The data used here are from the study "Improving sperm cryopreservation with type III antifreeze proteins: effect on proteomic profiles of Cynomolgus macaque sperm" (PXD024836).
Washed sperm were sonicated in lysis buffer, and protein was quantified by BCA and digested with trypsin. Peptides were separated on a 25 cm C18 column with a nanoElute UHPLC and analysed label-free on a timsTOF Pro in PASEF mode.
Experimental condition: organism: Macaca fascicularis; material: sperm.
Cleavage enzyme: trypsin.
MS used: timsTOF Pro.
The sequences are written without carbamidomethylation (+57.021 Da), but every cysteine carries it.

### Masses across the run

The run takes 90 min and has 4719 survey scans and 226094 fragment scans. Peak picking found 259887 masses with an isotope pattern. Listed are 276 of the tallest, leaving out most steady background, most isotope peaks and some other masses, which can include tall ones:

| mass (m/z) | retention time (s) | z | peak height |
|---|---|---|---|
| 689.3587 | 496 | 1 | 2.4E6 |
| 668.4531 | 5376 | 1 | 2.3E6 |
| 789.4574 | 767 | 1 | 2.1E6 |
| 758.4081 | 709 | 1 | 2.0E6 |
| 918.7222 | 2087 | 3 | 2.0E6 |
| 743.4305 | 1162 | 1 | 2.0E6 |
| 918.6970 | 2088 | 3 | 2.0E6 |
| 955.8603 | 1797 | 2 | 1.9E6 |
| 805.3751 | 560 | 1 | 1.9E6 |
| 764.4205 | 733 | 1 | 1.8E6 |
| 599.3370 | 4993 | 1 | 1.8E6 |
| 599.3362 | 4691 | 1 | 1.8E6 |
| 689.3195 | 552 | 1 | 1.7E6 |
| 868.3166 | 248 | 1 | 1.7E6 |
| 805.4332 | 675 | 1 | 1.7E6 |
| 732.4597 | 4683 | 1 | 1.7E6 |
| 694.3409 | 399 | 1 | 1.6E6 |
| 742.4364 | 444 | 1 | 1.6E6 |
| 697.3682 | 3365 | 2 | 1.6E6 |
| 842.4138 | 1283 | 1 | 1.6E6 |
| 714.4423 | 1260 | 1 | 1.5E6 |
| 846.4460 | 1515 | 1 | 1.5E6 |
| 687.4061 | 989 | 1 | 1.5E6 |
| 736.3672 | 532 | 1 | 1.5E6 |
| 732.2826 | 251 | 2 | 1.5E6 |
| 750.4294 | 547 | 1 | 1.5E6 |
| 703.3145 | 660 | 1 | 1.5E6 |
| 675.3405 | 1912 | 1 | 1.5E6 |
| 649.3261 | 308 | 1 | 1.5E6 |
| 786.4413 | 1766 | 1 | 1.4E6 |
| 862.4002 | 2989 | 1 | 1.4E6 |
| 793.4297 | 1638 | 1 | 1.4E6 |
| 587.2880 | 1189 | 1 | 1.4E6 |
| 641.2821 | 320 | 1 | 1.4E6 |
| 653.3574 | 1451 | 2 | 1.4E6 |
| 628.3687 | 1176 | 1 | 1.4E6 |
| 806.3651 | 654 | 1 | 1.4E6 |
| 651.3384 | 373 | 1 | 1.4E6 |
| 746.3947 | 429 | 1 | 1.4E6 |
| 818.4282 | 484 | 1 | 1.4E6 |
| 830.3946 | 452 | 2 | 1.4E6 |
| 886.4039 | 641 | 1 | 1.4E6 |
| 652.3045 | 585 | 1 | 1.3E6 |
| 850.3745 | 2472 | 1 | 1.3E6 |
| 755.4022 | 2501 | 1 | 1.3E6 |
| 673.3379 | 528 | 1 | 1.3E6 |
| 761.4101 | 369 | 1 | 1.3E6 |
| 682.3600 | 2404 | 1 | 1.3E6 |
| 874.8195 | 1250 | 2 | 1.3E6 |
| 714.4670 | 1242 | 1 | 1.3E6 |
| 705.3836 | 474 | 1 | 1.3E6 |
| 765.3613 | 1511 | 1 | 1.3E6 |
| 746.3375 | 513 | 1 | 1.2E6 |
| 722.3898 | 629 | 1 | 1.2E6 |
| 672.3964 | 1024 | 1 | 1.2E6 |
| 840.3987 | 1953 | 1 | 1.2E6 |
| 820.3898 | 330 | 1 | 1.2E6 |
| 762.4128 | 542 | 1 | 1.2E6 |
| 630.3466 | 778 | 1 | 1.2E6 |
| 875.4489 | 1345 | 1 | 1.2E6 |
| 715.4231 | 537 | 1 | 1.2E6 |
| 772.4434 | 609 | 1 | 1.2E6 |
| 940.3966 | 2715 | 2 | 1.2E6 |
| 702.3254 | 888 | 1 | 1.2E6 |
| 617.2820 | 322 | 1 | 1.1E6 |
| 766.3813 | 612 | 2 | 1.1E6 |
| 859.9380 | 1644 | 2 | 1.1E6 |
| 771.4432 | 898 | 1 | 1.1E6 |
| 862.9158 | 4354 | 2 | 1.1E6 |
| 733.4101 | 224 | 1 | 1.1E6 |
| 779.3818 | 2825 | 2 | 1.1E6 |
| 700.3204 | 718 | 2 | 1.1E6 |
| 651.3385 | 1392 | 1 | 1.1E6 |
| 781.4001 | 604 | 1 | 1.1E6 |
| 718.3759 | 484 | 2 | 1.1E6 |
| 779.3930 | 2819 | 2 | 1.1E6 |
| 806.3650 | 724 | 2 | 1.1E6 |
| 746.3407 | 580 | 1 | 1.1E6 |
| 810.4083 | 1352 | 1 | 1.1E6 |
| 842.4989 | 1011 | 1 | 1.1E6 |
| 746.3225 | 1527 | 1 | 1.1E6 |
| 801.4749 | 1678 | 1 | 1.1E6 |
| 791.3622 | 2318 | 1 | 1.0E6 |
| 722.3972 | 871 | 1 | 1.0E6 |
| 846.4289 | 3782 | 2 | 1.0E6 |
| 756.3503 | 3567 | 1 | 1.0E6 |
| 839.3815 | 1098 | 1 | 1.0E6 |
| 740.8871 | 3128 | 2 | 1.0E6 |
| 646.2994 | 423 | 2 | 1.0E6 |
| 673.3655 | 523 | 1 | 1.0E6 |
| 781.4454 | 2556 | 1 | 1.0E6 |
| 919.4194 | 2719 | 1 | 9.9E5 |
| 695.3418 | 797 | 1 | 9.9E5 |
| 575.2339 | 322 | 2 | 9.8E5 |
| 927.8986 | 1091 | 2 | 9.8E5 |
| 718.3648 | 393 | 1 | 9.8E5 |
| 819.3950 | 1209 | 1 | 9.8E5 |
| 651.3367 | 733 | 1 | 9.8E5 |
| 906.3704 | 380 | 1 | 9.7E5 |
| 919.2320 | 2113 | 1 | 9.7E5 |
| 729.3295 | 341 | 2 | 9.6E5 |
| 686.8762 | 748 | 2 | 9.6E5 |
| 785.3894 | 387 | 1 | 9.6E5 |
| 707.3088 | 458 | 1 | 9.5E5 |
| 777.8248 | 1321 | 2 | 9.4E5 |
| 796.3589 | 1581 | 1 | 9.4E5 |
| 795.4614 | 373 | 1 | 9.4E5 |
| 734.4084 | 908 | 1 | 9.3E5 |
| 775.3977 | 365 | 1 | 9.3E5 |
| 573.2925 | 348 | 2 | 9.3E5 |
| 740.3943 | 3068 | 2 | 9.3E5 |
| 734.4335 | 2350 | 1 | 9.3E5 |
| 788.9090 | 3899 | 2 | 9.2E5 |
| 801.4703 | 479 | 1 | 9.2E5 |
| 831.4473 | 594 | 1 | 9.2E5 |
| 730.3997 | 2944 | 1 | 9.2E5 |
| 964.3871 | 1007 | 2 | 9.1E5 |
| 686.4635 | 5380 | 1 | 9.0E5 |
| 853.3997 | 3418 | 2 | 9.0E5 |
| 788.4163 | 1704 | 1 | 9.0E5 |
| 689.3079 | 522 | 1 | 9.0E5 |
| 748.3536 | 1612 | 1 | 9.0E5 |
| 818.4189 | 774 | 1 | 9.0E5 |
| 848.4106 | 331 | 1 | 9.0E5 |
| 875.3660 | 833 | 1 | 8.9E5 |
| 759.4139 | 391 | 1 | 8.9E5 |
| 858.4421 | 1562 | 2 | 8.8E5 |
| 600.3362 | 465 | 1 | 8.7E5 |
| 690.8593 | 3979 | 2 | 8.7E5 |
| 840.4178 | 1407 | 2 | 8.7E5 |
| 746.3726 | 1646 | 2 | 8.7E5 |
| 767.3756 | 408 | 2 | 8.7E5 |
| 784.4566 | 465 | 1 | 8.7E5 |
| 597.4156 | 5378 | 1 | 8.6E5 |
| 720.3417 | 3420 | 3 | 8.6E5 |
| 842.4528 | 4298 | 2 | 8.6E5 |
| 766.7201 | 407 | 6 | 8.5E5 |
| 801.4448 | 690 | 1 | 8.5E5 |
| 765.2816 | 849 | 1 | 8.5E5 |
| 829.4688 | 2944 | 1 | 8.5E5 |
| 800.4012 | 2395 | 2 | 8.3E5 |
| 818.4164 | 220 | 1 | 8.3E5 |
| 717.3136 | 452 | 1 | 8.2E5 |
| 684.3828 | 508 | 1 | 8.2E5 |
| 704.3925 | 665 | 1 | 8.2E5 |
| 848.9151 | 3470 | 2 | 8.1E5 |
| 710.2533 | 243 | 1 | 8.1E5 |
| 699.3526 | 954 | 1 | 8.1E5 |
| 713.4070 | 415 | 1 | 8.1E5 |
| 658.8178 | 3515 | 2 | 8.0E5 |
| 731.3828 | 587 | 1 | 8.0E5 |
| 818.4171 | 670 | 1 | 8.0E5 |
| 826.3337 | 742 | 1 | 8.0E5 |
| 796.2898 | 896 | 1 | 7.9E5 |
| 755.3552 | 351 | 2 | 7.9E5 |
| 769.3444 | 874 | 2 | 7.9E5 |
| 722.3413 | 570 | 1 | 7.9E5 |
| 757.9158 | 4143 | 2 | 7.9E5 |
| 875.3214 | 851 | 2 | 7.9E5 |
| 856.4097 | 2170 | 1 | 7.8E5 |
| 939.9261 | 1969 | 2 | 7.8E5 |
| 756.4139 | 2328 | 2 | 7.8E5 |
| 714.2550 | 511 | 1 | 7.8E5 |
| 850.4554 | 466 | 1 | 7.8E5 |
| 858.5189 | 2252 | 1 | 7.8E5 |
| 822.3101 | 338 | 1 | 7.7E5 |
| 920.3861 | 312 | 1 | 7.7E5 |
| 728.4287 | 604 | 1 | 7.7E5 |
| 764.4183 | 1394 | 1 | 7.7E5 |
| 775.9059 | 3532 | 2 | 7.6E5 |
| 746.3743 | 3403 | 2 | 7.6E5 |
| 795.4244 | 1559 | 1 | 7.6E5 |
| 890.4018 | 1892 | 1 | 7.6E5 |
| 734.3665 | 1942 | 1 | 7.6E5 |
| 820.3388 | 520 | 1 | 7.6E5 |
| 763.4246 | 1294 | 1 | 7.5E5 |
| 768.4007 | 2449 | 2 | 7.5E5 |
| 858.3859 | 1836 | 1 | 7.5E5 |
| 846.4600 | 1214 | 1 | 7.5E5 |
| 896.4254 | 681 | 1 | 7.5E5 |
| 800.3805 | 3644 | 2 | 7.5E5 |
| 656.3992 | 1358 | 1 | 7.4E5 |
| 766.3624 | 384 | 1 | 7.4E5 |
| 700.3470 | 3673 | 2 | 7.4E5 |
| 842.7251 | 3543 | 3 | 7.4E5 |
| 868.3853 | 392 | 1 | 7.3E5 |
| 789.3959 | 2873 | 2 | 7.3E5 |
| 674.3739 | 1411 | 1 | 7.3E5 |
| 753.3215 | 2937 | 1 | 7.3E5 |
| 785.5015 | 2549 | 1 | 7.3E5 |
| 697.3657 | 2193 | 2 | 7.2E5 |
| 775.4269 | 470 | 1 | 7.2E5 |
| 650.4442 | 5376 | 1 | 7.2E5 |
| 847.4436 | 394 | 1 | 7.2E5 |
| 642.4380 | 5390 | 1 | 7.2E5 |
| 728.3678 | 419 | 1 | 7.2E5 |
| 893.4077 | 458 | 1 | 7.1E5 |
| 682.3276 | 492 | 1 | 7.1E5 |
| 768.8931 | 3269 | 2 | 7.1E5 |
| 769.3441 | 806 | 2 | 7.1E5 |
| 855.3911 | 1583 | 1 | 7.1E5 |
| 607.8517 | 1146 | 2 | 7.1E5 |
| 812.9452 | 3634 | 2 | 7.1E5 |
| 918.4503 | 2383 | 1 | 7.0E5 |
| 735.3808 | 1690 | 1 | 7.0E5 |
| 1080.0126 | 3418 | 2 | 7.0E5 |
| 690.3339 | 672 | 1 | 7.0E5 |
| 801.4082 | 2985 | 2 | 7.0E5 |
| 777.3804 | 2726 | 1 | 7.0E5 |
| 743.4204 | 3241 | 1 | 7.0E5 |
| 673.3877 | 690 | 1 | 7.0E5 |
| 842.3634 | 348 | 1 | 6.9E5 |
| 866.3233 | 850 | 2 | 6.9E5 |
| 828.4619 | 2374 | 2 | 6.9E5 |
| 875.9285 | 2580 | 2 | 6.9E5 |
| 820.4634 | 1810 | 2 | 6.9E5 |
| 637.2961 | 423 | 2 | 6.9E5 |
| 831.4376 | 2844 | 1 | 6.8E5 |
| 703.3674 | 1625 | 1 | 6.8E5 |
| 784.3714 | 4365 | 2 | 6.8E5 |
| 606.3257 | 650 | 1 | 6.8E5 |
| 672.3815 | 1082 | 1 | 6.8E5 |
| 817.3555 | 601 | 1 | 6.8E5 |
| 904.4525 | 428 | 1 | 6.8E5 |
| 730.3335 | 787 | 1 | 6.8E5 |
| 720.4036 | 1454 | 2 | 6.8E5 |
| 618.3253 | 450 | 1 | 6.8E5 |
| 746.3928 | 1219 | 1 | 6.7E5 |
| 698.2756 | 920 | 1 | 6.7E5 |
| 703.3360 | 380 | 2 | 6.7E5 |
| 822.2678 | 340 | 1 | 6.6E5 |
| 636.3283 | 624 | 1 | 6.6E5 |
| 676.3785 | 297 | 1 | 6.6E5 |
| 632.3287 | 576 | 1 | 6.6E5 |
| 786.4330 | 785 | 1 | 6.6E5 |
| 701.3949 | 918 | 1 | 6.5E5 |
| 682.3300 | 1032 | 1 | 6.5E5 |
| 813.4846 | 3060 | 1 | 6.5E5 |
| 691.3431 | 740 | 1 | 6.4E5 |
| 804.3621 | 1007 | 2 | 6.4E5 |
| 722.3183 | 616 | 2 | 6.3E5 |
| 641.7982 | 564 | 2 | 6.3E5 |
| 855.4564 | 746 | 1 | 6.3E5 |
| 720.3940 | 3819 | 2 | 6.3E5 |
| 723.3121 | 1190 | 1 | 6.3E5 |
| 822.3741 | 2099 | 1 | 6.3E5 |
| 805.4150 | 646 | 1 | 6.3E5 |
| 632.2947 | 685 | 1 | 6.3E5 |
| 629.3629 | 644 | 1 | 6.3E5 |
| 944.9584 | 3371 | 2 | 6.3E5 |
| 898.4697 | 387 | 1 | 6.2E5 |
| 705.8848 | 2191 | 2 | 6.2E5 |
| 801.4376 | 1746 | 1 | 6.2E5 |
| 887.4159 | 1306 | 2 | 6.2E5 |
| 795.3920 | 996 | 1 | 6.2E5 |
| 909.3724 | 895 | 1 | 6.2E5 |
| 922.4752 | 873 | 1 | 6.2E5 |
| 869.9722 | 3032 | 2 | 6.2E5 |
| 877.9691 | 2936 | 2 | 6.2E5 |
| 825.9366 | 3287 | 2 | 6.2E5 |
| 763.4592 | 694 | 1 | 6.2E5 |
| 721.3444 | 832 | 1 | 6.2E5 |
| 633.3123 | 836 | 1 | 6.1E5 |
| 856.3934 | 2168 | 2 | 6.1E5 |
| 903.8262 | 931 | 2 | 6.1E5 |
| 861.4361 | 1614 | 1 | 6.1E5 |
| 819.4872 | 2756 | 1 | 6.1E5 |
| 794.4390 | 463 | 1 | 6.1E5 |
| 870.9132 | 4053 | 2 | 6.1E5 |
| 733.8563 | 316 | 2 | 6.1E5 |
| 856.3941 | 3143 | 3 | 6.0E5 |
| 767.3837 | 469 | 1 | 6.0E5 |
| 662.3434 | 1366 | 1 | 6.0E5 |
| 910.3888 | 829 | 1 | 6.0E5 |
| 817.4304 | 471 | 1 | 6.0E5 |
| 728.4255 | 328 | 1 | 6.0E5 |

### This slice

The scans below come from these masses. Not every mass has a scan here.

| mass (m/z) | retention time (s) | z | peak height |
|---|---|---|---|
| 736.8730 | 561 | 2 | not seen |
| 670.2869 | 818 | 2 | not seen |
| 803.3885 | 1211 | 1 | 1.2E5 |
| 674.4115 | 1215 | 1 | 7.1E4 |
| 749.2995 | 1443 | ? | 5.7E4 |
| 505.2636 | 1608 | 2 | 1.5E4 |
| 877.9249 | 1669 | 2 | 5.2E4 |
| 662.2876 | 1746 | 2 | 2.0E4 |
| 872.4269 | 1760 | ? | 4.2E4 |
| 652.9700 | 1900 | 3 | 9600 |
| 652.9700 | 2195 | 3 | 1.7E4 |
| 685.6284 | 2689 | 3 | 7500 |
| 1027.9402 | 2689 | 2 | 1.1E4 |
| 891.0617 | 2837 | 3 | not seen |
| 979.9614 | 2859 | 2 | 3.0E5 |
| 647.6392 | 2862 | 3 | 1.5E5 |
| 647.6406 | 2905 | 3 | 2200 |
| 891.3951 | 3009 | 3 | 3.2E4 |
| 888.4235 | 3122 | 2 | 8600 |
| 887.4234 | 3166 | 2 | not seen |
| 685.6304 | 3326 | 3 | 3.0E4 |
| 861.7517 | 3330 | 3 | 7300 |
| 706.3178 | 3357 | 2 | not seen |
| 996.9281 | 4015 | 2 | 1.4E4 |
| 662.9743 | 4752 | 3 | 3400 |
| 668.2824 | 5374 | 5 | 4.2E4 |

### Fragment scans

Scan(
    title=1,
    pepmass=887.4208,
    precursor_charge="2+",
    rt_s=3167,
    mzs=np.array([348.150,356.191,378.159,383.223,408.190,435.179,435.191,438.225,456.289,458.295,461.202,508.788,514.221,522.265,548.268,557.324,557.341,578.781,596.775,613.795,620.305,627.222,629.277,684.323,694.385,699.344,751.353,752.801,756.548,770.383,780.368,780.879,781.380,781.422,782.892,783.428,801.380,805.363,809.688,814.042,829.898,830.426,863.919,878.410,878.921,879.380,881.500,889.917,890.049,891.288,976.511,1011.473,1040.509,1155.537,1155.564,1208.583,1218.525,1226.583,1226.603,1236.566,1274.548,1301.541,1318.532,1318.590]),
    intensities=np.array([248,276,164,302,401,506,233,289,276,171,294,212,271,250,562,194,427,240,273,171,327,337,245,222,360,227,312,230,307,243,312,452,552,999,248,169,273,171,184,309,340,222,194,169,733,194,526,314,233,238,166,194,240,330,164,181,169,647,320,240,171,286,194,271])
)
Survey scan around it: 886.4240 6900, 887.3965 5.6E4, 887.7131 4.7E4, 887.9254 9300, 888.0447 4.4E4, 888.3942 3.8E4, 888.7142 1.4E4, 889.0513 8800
Annotation:
m/z 456.29: y4
m/z 557.34: y5
m/z 781.42: y7
m/z 1155.56: y10
m/z 1226.60: y11
m/z 613.80: y11++
m/z 378.16: b3
m/z 435.19: b4
m/z 548.27: b5
m/z 1318.59: b12
m/z 1208.58: y11-H2O
m/z 878.41: p-H2O++
m/z 878.92: p-NH3++
Best match: DVYGIADCVSHTPALR
Confidence: medium

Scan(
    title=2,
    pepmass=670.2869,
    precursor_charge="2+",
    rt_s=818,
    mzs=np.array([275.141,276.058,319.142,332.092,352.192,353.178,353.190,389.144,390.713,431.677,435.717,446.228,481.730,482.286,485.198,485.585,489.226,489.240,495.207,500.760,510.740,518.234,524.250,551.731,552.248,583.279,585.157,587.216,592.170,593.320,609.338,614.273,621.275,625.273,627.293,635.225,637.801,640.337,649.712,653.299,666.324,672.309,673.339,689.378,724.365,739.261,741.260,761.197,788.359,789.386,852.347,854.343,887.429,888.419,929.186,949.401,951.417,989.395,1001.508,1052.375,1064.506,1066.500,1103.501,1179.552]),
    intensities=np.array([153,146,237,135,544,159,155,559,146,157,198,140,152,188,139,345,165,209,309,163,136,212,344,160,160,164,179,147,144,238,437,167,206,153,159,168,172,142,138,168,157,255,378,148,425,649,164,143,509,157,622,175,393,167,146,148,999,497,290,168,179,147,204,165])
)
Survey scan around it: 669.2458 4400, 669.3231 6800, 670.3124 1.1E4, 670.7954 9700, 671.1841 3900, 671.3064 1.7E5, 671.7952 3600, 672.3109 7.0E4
Annotation:
m/z 673.34: y5
m/z 788.36: y6
m/z 951.42: y7
m/z 1064.51: y8
m/z 1179.55: y9
m/z 276.06: b2
m/z 389.14: b3
m/z 1052.38: b8
m/z 609.34: y5-CH4SO
m/z 724.37: y6-CH4SO
m/z 887.43: y7-CH4SO
m/z 524.25: y8-NH3++
Best match: CDIYDTM[+15.9949]HLR
Confidence: high

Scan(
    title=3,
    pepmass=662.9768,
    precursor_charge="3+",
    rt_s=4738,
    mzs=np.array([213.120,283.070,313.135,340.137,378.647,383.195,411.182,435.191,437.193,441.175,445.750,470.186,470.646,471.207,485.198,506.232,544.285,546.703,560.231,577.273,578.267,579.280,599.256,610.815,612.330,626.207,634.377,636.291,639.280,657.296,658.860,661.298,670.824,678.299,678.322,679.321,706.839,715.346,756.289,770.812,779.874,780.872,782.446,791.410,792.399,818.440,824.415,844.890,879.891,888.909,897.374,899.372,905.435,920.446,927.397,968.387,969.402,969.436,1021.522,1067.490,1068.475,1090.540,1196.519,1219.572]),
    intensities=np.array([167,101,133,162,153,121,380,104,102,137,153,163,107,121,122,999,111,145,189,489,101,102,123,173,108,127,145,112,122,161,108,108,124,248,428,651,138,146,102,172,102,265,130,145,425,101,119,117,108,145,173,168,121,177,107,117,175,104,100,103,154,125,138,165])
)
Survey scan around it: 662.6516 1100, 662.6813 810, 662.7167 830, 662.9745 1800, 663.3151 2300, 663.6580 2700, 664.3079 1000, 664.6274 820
Annotation:
m/z 506.23: y4
m/z 577.27: y5
m/z 678.32: y6
m/z 791.41: y7
m/z 920.45: y8
m/z 1090.54: y10
m/z 1219.57: y11
m/z 779.87: y14++
m/z 213.12: b2
m/z 560.23: b5
m/z 897.37: b8
m/z 1067.49: b10
m/z 1196.52: b11
m/z 661.30: y6-NH3
m/z 411.18: b4-H2O
m/z 657.30: p-NH3+++
Best match: [+27.9949]-IASEMAHEAVELTAAEMR
Confidence: fairly high

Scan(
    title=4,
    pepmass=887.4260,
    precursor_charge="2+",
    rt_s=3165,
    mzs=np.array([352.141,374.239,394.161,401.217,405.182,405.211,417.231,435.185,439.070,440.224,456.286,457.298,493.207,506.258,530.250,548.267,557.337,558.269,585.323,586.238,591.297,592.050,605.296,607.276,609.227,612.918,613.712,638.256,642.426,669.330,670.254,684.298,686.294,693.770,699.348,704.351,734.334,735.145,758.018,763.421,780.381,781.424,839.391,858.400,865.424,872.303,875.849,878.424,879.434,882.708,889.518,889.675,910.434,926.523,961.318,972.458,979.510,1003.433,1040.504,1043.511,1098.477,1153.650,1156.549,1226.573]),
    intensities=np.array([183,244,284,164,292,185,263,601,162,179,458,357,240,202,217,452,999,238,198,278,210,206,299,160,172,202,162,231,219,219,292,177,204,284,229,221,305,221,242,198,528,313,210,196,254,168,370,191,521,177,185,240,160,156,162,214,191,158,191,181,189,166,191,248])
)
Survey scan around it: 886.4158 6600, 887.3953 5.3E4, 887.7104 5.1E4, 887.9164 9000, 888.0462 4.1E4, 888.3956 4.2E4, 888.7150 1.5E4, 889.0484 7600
Annotation:
m/z 456.29: y4
m/z 557.34: y5
m/z 781.42: y7
m/z 1040.50: y9
m/z 1226.57: y11
m/z 780.38: y14++
m/z 435.19: b4
m/z 548.27: b5
m/z 734.33: b7
m/z 763.42: y7-H2O
m/z 530.25: b5-H2O
m/z 878.42: p-H2O++
m/z 405.21: internal-YGIA
Best match: DVYGIADCVSHTPALR
Confidence: medium

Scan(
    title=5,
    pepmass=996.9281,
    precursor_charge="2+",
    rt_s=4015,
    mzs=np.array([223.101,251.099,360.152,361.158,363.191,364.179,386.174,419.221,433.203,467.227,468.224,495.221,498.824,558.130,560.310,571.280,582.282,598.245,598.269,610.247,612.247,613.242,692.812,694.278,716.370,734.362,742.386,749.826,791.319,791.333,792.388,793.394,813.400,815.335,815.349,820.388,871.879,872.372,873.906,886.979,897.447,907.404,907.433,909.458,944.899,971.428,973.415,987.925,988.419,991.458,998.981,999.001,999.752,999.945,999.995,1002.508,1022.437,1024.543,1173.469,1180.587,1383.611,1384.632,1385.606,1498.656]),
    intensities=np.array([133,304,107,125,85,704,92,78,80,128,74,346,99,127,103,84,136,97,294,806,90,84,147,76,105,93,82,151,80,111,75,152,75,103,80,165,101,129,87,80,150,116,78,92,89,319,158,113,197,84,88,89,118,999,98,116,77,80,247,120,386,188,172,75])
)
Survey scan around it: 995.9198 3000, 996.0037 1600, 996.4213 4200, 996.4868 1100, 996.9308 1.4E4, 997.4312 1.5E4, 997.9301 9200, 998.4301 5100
Annotation:
m/z 598.27: y5
m/z 971.43: y8
m/z 1173.47: y10
m/z 1383.61: y12
m/z 1498.66: y13
m/z 749.83: y13++
m/z 815.35: y14++
m/z 871.88: y15++
m/z 251.10: b2
m/z 364.18: b3
m/z 495.22: b4
m/z 610.25: b5
m/z 820.39: b7
m/z 907.43: b8
m/z 1022.44: b9
m/z 944.90: y16-NH3++
m/z 467.23: a4
m/z 792.39: a7
m/z 987.93: p-H2O++
m/z 988.42: p-NH3++
m/z 360.15: internal-LMD
Best match: SYLMDPISDPEFFGSCK
Confidence: high

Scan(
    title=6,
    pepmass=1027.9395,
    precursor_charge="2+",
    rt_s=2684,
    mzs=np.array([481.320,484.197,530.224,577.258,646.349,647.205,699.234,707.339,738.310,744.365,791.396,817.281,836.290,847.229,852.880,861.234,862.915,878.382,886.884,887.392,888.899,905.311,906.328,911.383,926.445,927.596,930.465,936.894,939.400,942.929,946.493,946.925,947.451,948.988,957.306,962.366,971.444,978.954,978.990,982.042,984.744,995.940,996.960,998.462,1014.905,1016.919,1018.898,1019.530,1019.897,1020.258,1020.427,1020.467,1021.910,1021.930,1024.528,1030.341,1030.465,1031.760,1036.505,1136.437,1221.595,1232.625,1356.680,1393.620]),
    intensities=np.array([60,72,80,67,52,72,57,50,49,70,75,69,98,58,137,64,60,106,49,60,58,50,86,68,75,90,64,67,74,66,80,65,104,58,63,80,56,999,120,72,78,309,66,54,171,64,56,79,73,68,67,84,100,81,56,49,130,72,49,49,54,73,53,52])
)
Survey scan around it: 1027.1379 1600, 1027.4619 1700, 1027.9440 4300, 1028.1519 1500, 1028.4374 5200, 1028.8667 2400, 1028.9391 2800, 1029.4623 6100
Annotation:
m/z 577.26: y5
m/z 791.40: y7
m/z 1019.53: y9
m/z 699.23: b6
m/z 836.29: b7
m/z 886.88: y16-H3PO4++
m/z 530.22: b5-H3PO4
m/z 738.31: b7-H3PO4
m/z 978.95: p-H3PO4++
m/z 995.94: p-CH4SO++
m/z 887.39: y16-H3PO4++ iso1
Best match: IAS[+79.9663]EM[+15.9949]AHEAVELTAAEMR
Confidence: medium

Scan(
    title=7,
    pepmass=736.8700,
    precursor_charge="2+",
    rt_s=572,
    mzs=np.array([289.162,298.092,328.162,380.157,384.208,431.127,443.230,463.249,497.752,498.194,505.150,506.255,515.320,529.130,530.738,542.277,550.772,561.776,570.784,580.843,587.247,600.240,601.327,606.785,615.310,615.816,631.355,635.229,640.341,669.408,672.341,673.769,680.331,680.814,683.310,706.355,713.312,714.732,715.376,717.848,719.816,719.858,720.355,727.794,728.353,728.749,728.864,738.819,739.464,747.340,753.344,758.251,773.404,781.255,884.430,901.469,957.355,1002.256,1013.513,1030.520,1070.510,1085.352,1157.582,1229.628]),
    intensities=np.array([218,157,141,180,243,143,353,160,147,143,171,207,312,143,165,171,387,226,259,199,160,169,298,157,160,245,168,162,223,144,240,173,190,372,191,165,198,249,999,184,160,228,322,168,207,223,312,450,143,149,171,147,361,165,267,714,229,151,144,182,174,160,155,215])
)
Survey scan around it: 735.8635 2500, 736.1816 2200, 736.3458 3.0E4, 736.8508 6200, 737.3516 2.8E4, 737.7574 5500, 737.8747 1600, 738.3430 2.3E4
Annotation:
m/z 773.40: y6
m/z 901.47: y7
m/z 1157.58: y9
m/z 680.33: y11++
m/z 1070.51: b9
m/z 884.43: y7-NH3
m/z 506.26: y8-H2O++
m/z 570.78: y9-NH3++
m/z 683.31: b6-NH3
m/z 728.35: p-NH3++
Best match: LMAQQQQELQQK
Confidence: low

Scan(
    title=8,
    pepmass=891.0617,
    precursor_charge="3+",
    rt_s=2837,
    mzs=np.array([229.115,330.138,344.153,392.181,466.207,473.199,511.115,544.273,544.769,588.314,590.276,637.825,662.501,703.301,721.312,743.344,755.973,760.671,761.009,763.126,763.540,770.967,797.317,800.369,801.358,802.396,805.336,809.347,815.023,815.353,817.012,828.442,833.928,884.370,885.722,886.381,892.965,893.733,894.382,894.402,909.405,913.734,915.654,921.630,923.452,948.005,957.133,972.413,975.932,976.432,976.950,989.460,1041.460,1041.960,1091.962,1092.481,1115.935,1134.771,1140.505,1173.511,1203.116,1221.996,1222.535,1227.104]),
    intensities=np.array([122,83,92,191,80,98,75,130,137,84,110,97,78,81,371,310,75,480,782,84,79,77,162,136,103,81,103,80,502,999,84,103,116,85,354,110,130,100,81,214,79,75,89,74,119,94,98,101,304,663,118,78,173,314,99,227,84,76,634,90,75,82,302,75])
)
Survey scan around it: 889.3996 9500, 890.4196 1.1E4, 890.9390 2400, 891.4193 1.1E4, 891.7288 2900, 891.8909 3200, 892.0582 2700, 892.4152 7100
Annotation:
m/z 544.27: y8++
m/z 800.37: y13++
m/z 894.40: y15++
m/z 975.93: y16++
m/z 1041.46: y17++
m/z 1091.96: y18++
m/z 1140.51: y19++
m/z 760.67: y19+++
m/z 815.02: y20+++
m/z 229.12: b2
m/z 392.18: b3
m/z 590.28: b5
m/z 721.31: b6
m/z 884.37: b7
m/z 703.30: b6-H2O
m/z 909.41: b16-NH3++
m/z 761.01: y19+++ iso1
m/z 815.35: y20+++ iso1
m/z 976.43: y16++ iso1
m/z 1041.96: y17++ iso1
Best match: VEYPTMYSTDPENGHLFNCIQR
Confidence: fairly high

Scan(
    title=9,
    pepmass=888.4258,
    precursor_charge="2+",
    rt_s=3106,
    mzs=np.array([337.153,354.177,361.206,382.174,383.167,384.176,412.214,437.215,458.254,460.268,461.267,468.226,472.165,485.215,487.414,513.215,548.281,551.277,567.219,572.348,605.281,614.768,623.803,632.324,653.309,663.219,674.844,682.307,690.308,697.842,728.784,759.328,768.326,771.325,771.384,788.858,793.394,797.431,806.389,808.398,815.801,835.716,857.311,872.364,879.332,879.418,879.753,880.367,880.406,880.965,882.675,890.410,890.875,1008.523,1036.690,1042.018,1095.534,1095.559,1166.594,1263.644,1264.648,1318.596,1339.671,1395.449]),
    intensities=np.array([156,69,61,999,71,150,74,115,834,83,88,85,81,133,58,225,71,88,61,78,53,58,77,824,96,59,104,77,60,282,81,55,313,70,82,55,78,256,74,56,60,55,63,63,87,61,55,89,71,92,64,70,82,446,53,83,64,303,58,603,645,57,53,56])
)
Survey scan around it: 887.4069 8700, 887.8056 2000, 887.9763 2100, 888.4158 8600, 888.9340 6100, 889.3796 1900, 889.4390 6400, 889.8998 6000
Annotation:
m/z 361.21: y3
m/z 458.25: y4
m/z 797.43: y7
m/z 1008.52: y9
m/z 1095.56: y10
m/z 548.28: y10++
m/z 1166.59: y11
m/z 1263.64: y12
m/z 632.32: y12++
m/z 697.84: y13++
m/z 771.38: y14++
m/z 382.17: b3
m/z 513.22: b4
m/z 768.33: b7
m/z 1318.60: b12
m/z 623.80: y12-NH3++
m/z 354.18: a3
m/z 485.22: a4
m/z 879.42: p-H2O++
m/z 551.28: internal-PNPEL
m/z 1264.65: y12 iso1
Best match: AYFMPASPNPELPDVK
Confidence: high

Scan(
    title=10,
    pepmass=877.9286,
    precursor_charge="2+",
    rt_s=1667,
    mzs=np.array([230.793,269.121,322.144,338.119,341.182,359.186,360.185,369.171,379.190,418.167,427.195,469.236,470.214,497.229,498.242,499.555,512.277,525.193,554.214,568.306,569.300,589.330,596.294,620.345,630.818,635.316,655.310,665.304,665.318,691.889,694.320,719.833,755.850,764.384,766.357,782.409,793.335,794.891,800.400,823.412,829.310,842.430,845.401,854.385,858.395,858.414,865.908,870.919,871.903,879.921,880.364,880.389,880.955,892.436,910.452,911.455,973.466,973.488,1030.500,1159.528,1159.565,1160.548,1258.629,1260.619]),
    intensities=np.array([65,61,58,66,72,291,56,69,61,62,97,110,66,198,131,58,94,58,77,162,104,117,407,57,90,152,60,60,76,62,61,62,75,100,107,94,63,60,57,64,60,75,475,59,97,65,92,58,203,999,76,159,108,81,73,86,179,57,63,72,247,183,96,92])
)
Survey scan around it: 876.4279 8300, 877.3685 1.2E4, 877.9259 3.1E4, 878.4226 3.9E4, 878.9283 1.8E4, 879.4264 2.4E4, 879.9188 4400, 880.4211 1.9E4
Annotation:
m/z 359.19: y3
m/z 845.40: y7
m/z 973.47: y8
m/z 1159.57: y10
m/z 1258.63: y11
m/z 842.43: y15++
m/z 369.17: b4
m/z 497.23: b5
m/z 596.29: b6
m/z 782.41: b8
m/z 910.45: b9
m/z 341.18: y3-H2O
m/z 469.24: y4-H2O
m/z 470.21: y4-NH3
m/z 665.32: b7-H2O
m/z 764.38: b8-H2O
m/z 892.44: b9-H2O
m/z 568.31: a6
Best match: APEAQVSVQPNFQPDK
Confidence: fairly high

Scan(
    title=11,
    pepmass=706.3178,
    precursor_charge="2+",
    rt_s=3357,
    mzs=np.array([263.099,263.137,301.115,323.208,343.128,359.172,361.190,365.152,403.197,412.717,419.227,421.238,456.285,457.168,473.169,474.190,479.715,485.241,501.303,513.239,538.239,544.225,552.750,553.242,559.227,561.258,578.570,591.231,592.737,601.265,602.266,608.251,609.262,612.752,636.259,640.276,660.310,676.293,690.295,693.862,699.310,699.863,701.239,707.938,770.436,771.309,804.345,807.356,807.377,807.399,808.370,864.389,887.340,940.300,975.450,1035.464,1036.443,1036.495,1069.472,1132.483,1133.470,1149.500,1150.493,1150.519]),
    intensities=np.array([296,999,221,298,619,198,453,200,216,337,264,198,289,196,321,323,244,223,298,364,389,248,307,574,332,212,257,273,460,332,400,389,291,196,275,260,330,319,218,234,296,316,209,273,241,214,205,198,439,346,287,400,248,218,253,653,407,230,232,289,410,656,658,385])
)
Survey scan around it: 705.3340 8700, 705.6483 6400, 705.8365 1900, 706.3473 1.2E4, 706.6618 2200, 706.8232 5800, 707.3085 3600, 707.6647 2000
Annotation:
m/z 263.14: y2
m/z 513.24: b4
m/z 660.31: b5
m/z 807.38: b6
m/z 864.39: b7
m/z 1035.46: b9
m/z 1149.50: b10
m/z 359.17: y3-H2O
m/z 474.19: y4-NH3
m/z 1132.48: b10-NH3
m/z 1150.49: b10 iso1
Best match: VFHEFFGGNNPF
Confidence: high

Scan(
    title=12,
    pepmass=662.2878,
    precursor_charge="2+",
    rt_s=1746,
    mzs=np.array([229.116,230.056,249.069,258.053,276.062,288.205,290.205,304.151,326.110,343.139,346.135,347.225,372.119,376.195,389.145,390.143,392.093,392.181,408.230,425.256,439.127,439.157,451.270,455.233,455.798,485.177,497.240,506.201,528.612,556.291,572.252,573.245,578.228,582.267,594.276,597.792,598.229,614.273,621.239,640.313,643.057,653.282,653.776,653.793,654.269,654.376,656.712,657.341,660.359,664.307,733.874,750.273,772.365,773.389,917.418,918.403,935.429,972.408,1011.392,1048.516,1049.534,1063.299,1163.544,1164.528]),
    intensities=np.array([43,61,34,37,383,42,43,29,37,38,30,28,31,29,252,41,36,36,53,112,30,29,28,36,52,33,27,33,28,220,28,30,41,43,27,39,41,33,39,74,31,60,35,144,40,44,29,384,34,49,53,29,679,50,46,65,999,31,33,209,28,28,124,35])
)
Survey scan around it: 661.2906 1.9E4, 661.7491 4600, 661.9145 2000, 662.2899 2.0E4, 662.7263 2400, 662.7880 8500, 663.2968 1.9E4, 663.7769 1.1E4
Against scan 2, this peptide measures about 16.00 Da lighter. Shared peaks include that scan's b2 and b3. Shifted by that mass: scan 2's y5 to 657.34, y6 to 772.37, y7 to 935.43, y8 to 1048.52, y9 to 1163.54.
Annotation:
m/z 288.21: y2
m/z 425.26: y3
m/z 556.29: y4
m/z 657.34: y5
m/z 772.37: y6
m/z 935.43: y7
m/z 1048.52: y8
m/z 1163.54: y9
m/z 582.27: y9++
m/z 276.06: b2
m/z 389.15: b3
m/z 408.23: y3-NH3
m/z 640.31: y5-NH3
m/z 917.42: y7-H2O
m/z 918.40: y7-NH3
m/z 258.05: b2-H2O
m/z 750.27: b6-H2O
m/z 653.28: p-H2O++
m/z 653.78: p-NH3++
m/z 229.12: internal-DI
m/z 485.18: internal-DTMH
Best match: CDIYDTMHLR
Confidence: high

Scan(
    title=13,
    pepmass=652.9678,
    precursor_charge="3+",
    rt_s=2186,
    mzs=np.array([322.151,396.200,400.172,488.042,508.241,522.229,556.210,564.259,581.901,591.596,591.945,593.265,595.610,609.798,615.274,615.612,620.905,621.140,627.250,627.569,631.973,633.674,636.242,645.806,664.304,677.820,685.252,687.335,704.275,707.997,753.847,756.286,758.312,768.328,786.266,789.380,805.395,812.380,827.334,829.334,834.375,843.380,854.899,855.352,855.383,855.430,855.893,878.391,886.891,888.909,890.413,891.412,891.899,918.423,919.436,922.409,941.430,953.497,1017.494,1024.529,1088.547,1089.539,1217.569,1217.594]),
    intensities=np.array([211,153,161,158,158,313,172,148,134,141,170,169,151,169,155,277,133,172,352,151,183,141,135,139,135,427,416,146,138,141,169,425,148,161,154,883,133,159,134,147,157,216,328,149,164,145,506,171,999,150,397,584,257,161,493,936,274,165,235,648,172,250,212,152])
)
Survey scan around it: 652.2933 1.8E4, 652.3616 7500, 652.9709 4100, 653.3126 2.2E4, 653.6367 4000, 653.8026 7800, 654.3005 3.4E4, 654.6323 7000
Annotation:
m/z 322.15: y2
m/z 522.23: y4
m/z 593.27: y5
m/z 789.38: y7
m/z 918.42: y8
m/z 1017.49: y9
m/z 1088.55: y10
m/z 1217.57: y11
m/z 677.82: y12++
m/z 843.38: y15++
m/z 886.89: y16++
m/z 591.60: y16+++
m/z 922.41: y17++
m/z 615.27: y17+++
m/z 891.90: b17++
m/z 953.50: y9-CH4SO
m/z 1024.53: y10-CH4SO
m/z 834.38: y15-H2O++
m/z 854.90: y16-CH4SO++
m/z 878.39: y16-NH3++
m/z 890.41: y17-CH4SO++
m/z 615.61: y17+++ iso1
Best match: IASEMAHEAVELT[-18.0106]AAEM[+15.9949]R
Confidence: fairly high

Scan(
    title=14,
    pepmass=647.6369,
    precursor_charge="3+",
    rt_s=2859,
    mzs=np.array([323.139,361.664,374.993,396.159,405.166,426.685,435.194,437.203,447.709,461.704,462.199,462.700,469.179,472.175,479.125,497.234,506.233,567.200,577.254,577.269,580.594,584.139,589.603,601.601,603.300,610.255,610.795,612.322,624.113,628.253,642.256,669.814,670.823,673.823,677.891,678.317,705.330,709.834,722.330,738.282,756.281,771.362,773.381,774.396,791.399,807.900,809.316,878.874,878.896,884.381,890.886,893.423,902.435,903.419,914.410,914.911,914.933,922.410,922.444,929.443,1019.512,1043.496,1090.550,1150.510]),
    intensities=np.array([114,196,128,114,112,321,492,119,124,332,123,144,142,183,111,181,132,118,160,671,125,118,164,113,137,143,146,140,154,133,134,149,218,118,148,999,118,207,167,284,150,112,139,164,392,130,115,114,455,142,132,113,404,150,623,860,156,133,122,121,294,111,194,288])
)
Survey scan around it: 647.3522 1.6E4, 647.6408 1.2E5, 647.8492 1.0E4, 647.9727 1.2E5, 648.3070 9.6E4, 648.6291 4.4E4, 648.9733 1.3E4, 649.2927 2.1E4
Relative to scan 13, the neutral mass is about 15.99 Da lighter. Shifted by that mass, divided by the ion's charge: scan 13's y4 to 506.23, y5 to 577.27, y12++ to 669.81, y16++ to 878.90, y17++ to 914.41.
Annotation:
m/z 435.19: y3
m/z 506.23: y4
m/z 577.27: y5
m/z 678.32: y6
m/z 791.40: y7
m/z 1019.51: y9
m/z 1090.55: y10
m/z 669.81: y12++
m/z 705.33: y13++
m/z 878.90: y16++
m/z 914.41: y17++
m/z 922.41: b9
m/z 461.70: b9++
m/z 1150.51: b11
m/z 773.38: y7-H2O
m/z 902.44: y8-H2O
m/z 903.42: y8-NH3
m/z 722.33: b7-H2O
m/z 361.66: b7-H2O++
m/z 673.82: b13-H2O++
m/z 469.18: internal-EMAH
m/z 914.91: y17++ iso1
Best match: IASEMAHE[-18.0106]AVELTAAEMR
Confidence: low
Could also be: IAS[-18.0106]EMAHEAVELTAAEMR (very low); IASE[-18.0106]MAHEAVELTAAEMR (very low)
The peaks do not settle the modification site.

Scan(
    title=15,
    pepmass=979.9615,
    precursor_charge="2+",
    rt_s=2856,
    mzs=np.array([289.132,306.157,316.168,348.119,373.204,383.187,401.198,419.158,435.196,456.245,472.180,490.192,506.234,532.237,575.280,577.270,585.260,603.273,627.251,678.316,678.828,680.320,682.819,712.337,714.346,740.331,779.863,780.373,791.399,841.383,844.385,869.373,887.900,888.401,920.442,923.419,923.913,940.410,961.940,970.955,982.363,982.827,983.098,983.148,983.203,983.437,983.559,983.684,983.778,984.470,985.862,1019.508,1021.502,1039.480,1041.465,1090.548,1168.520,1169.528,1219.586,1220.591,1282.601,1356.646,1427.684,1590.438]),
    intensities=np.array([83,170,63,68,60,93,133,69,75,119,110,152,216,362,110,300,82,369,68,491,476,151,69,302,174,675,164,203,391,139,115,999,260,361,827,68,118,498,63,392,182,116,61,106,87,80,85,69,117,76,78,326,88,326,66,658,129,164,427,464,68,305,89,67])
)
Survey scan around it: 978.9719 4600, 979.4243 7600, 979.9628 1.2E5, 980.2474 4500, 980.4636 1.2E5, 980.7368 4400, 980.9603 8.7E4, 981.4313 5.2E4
Against scan 3, the neutral mass is about 28.00 Da lighter. Recurring here: that scan's y4, y5, y6, y7, y8, y10, y11 and y14++. Shifted by that mass: scan 3's b5 to 532.24, b8 to 869.37, b10 to 1039.48, b11 to 1168.52.
Annotation:
m/z 306.16: y2
m/z 435.20: y3
m/z 506.23: y4
m/z 577.27: y5
m/z 678.32: y6
m/z 791.40: y7
m/z 920.44: y8
m/z 1019.51: y9
m/z 1090.55: y10
m/z 1219.59: y11
m/z 1356.65: y12
m/z 678.83: y12++
m/z 1427.68: y13
m/z 714.35: y13++
m/z 779.86: y14++
m/z 844.39: y15++
m/z 887.90: y16++
m/z 923.42: y17++
m/z 401.20: b4
m/z 532.24: b5
m/z 603.27: b6
m/z 740.33: b7
m/z 869.37: b8
m/z 940.41: b9
m/z 1039.48: b10
m/z 1168.52: b11
m/z 289.13: y2-NH3
m/z 383.19: b4-H2O
m/z 585.26: b6-H2O
m/z 682.82: b13-H2O++
m/z 373.20: a4
m/z 575.28: a6
m/z 712.34: a7
m/z 841.38: a8
m/z 970.96: p-H2O++
m/z 348.12: internal-SEM
m/z 419.16: internal-ASEM
m/z 888.40: y16++ iso1
m/z 923.91: y17++ iso1
m/z 1169.53: b11 iso1
m/z 1220.59: y11 iso1
Best match: IASEMAHEAVELTAAEMR
Confidence: high

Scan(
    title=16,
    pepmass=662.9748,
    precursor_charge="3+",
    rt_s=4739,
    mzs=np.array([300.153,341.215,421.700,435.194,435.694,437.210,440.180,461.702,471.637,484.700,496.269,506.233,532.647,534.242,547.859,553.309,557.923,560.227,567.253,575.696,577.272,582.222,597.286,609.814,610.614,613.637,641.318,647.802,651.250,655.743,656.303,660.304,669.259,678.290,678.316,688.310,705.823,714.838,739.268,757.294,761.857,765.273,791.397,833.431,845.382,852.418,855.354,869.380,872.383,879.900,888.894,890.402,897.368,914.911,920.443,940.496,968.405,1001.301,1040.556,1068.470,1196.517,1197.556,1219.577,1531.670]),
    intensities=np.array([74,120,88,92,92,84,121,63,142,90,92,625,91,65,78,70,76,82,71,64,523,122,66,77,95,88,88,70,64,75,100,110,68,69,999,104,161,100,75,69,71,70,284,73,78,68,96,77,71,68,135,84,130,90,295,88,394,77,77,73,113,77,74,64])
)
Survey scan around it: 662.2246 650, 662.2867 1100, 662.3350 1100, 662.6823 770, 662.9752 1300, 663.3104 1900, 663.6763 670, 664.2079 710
Same precursor as scan 3 and at about the same time. Shared peaks include that scan's b8, b11, y4, y5, y6, y7, y8 and y11.
Annotation:
m/z 435.19: y3
m/z 506.23: y4
m/z 577.27: y5
m/z 678.32: y6
m/z 791.40: y7
m/z 920.44: y8
m/z 1219.58: y11
m/z 300.15: b3
m/z 560.23: b5
m/z 897.37: b8
m/z 968.41: b9
m/z 484.70: b9++
m/z 534.24: b10++
m/z 1196.52: b11
m/z 705.82: b13++
m/z 660.30: y6-H2O
m/z 914.91: y17-NH3++
m/z 440.18: b8-H2O++
m/z 437.21: internal-HEAV
Best match: [+27.9949]-IASEMAHEAVELTAAEMR
Confidence: fairly high

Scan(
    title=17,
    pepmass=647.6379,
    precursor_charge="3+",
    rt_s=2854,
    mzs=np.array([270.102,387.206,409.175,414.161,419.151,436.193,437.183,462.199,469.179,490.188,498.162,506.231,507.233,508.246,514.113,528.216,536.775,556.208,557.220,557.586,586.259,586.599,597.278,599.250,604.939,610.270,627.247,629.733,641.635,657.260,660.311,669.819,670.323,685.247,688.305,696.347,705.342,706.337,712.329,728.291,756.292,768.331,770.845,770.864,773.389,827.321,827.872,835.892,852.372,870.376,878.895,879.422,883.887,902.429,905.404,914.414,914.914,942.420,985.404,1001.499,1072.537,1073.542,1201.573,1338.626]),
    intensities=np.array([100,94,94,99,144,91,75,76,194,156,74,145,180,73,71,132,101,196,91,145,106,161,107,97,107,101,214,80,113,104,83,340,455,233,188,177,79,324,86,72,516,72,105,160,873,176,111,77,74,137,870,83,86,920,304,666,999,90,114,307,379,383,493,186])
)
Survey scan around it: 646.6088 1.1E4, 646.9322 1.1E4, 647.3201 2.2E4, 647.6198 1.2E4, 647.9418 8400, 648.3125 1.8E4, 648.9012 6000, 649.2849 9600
Relative to scan 13, this peptide measures about 15.99 Da lighter. Shifted by that mass, divided by the ion's charge: that scan's b17++ to 883.89, y4 to 506.23, y7 to 773.39, y8 to 902.43, y9 to 1001.50.
Annotation:
m/z 506.23: y4
m/z 660.31: y6
m/z 773.39: y7
m/z 387.21: y7++
m/z 902.43: y8
m/z 1001.50: y9
m/z 1072.54: y10
m/z 536.78: y10++
m/z 1201.57: y11
m/z 1338.63: y12
m/z 669.82: y12++
m/z 705.34: y13++
m/z 770.86: y14++
m/z 878.90: y16++
m/z 914.41: y17++
m/z 883.89: b17++
m/z 696.35: y13-H2O++
m/z 870.38: y16-NH3++
m/z 905.40: y17-H2O++
m/z 641.64: p-H2O+++
m/z 469.18: internal-EMAH
m/z 670.32: y12++ iso1
m/z 914.91: y17++ iso1
m/z 1073.54: y10 iso1
Best match: IASEMAHEAVELT[-18.0106]AAEMR
Confidence: fairly high

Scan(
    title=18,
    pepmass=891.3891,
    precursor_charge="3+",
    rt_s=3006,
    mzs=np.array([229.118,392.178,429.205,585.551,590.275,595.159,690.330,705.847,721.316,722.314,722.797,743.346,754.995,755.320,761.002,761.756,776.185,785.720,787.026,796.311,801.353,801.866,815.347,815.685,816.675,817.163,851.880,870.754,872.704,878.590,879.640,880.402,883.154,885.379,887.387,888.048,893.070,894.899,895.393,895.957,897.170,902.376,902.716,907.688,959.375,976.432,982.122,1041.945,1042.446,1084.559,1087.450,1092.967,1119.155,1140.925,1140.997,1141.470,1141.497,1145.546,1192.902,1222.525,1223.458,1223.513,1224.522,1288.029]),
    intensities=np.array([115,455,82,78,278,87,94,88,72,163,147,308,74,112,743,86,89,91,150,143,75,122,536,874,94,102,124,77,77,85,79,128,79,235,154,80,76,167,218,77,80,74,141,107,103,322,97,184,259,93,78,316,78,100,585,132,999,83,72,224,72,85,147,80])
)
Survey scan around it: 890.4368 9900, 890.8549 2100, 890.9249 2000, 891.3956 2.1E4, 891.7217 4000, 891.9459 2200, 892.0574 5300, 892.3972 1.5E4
Annotation:
m/z 690.33: y5
m/z 743.35: y12++
m/z 894.90: y15++
m/z 976.43: y16++
m/z 1041.95: y17++
m/z 1141.00: y19++
m/z 761.00: y19+++
m/z 1222.53: y20++
m/z 229.12: b2
m/z 392.18: b3
m/z 590.28: b5
m/z 721.32: b6
m/z 885.38: p-H2O+++
m/z 895.39: y15++ iso1
m/z 1042.45: y17++ iso1
m/z 1141.50: y19++ iso1
Best match: VEYPTMYSTDPEN[+0.9840]GHIFNCIQR
Confidence: medium
Could also be: VEYPTMYSTDPENGHIFN[+0.9840]CIQR (very low)
The peaks do not settle the modification site.

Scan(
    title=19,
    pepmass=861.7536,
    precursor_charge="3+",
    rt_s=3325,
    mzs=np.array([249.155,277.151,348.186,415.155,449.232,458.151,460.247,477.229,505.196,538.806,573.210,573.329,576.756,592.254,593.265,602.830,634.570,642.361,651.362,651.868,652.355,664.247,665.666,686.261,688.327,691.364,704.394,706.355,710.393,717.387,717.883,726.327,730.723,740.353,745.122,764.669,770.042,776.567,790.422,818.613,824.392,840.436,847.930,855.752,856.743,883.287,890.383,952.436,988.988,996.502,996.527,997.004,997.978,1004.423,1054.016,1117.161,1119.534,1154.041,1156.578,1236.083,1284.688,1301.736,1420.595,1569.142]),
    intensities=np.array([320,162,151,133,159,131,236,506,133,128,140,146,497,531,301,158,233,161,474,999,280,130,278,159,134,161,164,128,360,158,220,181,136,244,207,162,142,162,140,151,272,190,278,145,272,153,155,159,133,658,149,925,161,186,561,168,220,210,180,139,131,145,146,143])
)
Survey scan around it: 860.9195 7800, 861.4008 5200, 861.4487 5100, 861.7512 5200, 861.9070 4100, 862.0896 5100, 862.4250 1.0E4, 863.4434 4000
Annotation:
m/z 460.25: y4
m/z 573.33: y5
m/z 710.39: y6
m/z 538.81: y10++
m/z 602.83: y12++
m/z 1301.74: y13
m/z 651.36: y13++
m/z 790.42: y15++
m/z 996.50: y19++
m/z 1054.02: y20++
m/z 1154.04: y22++
m/z 277.15: b2
m/z 348.19: b3
m/z 477.23: b4
m/z 592.25: b5
m/z 890.38: b8
m/z 1004.42: b9
m/z 1284.69: y13-NH3
m/z 642.36: y13-H2O++
m/z 249.16: a2
m/z 449.23: a4
m/z 855.75: p-H2O+++
m/z 997.00: y19++ iso1
Best match: IYAEDPSNNFMPGAGPLVHLSTPR
Confidence: fairly high

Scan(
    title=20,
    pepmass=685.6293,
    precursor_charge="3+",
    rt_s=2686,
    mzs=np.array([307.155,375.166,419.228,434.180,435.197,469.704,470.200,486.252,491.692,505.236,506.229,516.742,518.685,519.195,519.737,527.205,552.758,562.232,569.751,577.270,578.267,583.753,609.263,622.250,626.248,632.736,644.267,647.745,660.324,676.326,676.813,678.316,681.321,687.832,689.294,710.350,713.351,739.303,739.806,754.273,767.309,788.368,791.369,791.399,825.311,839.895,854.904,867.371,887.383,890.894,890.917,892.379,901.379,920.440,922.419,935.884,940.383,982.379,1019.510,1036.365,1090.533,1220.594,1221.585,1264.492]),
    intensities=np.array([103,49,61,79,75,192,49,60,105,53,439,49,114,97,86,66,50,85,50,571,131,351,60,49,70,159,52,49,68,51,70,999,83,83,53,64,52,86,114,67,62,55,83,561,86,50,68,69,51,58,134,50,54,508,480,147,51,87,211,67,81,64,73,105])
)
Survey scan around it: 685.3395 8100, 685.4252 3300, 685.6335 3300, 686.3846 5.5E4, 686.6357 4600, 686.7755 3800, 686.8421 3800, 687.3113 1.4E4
Against scan 15, the neutral mass is about 95.96 Da heavier. The peaks in common include scan 15's y3, y4, y5, y6, y7, y8, y9 and y10. Shifted by that mass, divided by the ion's charge: that scan's b9 to 1036.37, b11 to 1264.49, y16++ to 935.88.
Annotation:
m/z 435.20: y3
m/z 506.23: y4
m/z 577.27: y5
m/z 678.32: y6
m/z 791.40: y7
m/z 920.44: y8
m/z 1019.51: y9
m/z 1090.53: y10
m/z 935.88: y16++
m/z 1036.37: b9
m/z 518.69: b9++
m/z 1264.49: b11
m/z 632.74: b11++
m/z 689.29: b12++
m/z 739.81: b13++
m/z 922.42: y17-H3PO4++
m/z 434.18: b8-H3PO4++
m/z 469.70: b9-H3PO4++
m/z 583.75: b11-H3PO4++
Best match: IAS[+79.9663]EM[+15.9949]AHEAVELTAAEMR
Confidence: fairly high

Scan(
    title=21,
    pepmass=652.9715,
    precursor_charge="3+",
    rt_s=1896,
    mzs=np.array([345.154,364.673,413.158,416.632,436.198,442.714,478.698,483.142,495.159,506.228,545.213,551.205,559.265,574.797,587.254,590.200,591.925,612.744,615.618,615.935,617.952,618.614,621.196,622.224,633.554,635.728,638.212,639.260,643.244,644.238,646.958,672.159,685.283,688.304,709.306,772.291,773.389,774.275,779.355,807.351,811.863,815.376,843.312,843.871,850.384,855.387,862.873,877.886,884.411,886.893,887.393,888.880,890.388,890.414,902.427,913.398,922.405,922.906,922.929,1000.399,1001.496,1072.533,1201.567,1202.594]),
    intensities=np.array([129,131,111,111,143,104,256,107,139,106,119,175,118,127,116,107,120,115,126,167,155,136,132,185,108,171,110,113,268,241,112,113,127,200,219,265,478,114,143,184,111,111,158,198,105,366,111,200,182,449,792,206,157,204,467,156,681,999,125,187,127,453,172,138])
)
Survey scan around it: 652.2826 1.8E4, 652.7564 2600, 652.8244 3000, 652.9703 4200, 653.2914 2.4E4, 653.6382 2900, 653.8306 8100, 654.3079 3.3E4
Annotation:
m/z 506.23: y4
m/z 773.39: y7
m/z 902.43: y8
m/z 1001.50: y9
m/z 1072.53: y10
m/z 1201.57: y11
m/z 886.89: y16++
m/z 922.41: y17++
m/z 478.70: b9++
m/z 559.27: y5-H2O
m/z 884.41: y8-H2O
m/z 442.71: y8-H2O++
m/z 877.89: y16-H2O++
m/z 890.41: y17-CH4SO++
m/z 913.40: y17-H2O++
m/z 646.96: p-H2O+++
m/z 887.39: y16++ iso1
m/z 922.91: y17++ iso1
Best match: IASEM[+15.9949]AHEAVELT[-18.0106]AAEMR
Confidence: very low
Could also be: IASEM[+15.9949]AHEAVELTAAE[-18.0106]MR (very low)
The peaks do not settle the modification site.

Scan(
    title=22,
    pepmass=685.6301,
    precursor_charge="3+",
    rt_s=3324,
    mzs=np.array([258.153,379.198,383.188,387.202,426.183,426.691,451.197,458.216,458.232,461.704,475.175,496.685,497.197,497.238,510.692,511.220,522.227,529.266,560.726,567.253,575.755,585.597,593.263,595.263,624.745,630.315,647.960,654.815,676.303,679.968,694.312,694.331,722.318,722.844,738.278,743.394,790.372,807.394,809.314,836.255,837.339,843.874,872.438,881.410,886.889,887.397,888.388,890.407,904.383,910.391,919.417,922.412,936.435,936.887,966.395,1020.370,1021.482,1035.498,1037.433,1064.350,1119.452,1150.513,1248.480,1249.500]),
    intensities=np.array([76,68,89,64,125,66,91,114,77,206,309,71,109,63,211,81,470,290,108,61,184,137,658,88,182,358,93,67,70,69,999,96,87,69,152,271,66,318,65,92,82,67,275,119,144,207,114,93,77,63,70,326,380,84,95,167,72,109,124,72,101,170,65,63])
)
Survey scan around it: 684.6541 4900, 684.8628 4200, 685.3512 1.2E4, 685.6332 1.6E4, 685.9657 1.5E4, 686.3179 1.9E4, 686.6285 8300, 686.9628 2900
Annotation:
m/z 451.20: y3
m/z 522.23: y4
m/z 593.26: y5
m/z 694.31: y6
m/z 807.39: y7
m/z 936.44: y8
m/z 1035.50: y9
m/z 475.18: b8++
m/z 1020.37: b9
m/z 510.69: b9++
m/z 1119.45: b10
m/z 1248.48: b11
m/z 624.75: b11++
m/z 258.15: y2-CH4SO
m/z 458.23: y4-CH4SO
m/z 529.27: y5-CH4SO
m/z 630.32: y6-CH4SO
m/z 676.30: y6-H2O
m/z 743.39: y7-CH4SO
m/z 790.37: y7-NH3
m/z 872.44: y8-CH4SO
m/z 919.42: y8-NH3
m/z 843.87: y15-NH3++
m/z 886.89: y16-H3PO4++
m/z 383.19: b4-H3PO4
m/z 722.32: b7-H3PO4
m/z 426.18: b8-H3PO4++
m/z 922.41: b9-H3PO4
m/z 461.70: b9-H3PO4++
m/z 1150.51: b11-H3PO4
m/z 575.76: b11-H3PO4++
m/z 887.40: y16-H3PO4++ iso1
Best match: IAS[+79.9663]EMAHEAVELTAAEM[+15.9949]R
Confidence: fairly high

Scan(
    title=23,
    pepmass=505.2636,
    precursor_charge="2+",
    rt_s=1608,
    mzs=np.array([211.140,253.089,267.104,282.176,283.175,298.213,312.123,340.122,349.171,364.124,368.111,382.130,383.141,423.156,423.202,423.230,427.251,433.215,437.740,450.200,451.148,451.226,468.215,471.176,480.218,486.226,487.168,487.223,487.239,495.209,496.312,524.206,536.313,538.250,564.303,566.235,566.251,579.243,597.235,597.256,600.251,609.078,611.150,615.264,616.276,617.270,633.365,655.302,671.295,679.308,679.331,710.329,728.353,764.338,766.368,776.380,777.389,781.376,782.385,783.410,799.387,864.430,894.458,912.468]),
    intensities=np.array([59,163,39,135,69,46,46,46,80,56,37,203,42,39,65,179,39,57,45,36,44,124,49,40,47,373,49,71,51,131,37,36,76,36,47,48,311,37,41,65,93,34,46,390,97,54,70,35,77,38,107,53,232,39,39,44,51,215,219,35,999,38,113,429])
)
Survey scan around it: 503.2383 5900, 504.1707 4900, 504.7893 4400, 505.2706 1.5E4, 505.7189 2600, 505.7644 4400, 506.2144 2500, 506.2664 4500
Annotation:
m/z 349.17: y3
m/z 486.23: y4
m/z 615.26: y5
m/z 728.35: y6
m/z 799.39: y7
m/z 912.47: y8
m/z 211.14: b2
m/z 282.18: b3
m/z 776.38: b7
m/z 468.22: y4-H2O
m/z 597.26: y5-H2O
m/z 710.33: y6-H2O
m/z 781.38: y7-H2O
m/z 894.46: y8-H2O
m/z 423.20: b8-H2O++
m/z 253.09: internal-HD
m/z 267.10: internal-EH
m/z 340.12: internal-HDS
m/z 364.12: internal-EHD-H2O
m/z 382.13: internal-EHD
m/z 427.25: internal-IALE
m/z 451.23: internal-ALEH
m/z 782.39: y7-H2O iso1
Best match: PIALEHDSK
Confidence: high

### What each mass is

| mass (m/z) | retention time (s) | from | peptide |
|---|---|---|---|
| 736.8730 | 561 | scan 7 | LMAQQQQELQQK (uncertain) |
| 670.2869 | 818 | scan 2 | CDIYDTM[+15.9949]HLR |
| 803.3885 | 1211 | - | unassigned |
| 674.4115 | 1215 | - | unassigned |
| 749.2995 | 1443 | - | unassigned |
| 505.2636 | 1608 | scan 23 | PIALEHDSK |
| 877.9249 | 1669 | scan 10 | APEAQVSVQPNFQPDK |
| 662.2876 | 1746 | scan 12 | CDIYDTMHLR |
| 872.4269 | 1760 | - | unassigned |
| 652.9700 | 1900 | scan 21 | IASEM[+15.9949]AHEAVELT[-18.0106]AAEMR (only a guess) |
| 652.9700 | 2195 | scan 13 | IASEMAHEAVELT[-18.0106]AAEM[+15.9949]R |
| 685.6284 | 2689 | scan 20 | IAS[+79.9663]EM[+15.9949]AHEAVELTAAEMR |
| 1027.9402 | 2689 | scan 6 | IAS[+79.9663]EM[+15.9949]AHEAVELTAAEMR (uncertain) |
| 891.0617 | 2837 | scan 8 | VEYPTMYSTDPENGHLFNCIQR |
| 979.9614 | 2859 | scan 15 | IASEMAHEAVELTAAEMR |
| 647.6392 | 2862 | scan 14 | IASEMAHE[-18.0106]AVELTAAEMR (uncertain) |
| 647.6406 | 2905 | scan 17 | IASEMAHEAVELT[-18.0106]AAEMR |
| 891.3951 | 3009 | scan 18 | VEYPTMYSTDPEN[+0.9840]GHIFNCIQR (uncertain) |
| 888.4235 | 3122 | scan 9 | AYFMPASPNPELPDVK |
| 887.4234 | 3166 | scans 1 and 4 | DVYGIADCVSHTPALR (uncertain) |
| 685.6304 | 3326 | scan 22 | IAS[+79.9663]EMAHEAVELTAAEM[+15.9949]R |
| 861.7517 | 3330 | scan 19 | IYAEDPSNNFMPGAGPLVHLSTPR |
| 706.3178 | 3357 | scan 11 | VFHEFFGGNNPF |
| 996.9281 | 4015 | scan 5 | SYLMDPISDPEFFGSCK |
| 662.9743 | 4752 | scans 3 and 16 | [+27.9949]-IASEMAHEAVELTAAEMR |
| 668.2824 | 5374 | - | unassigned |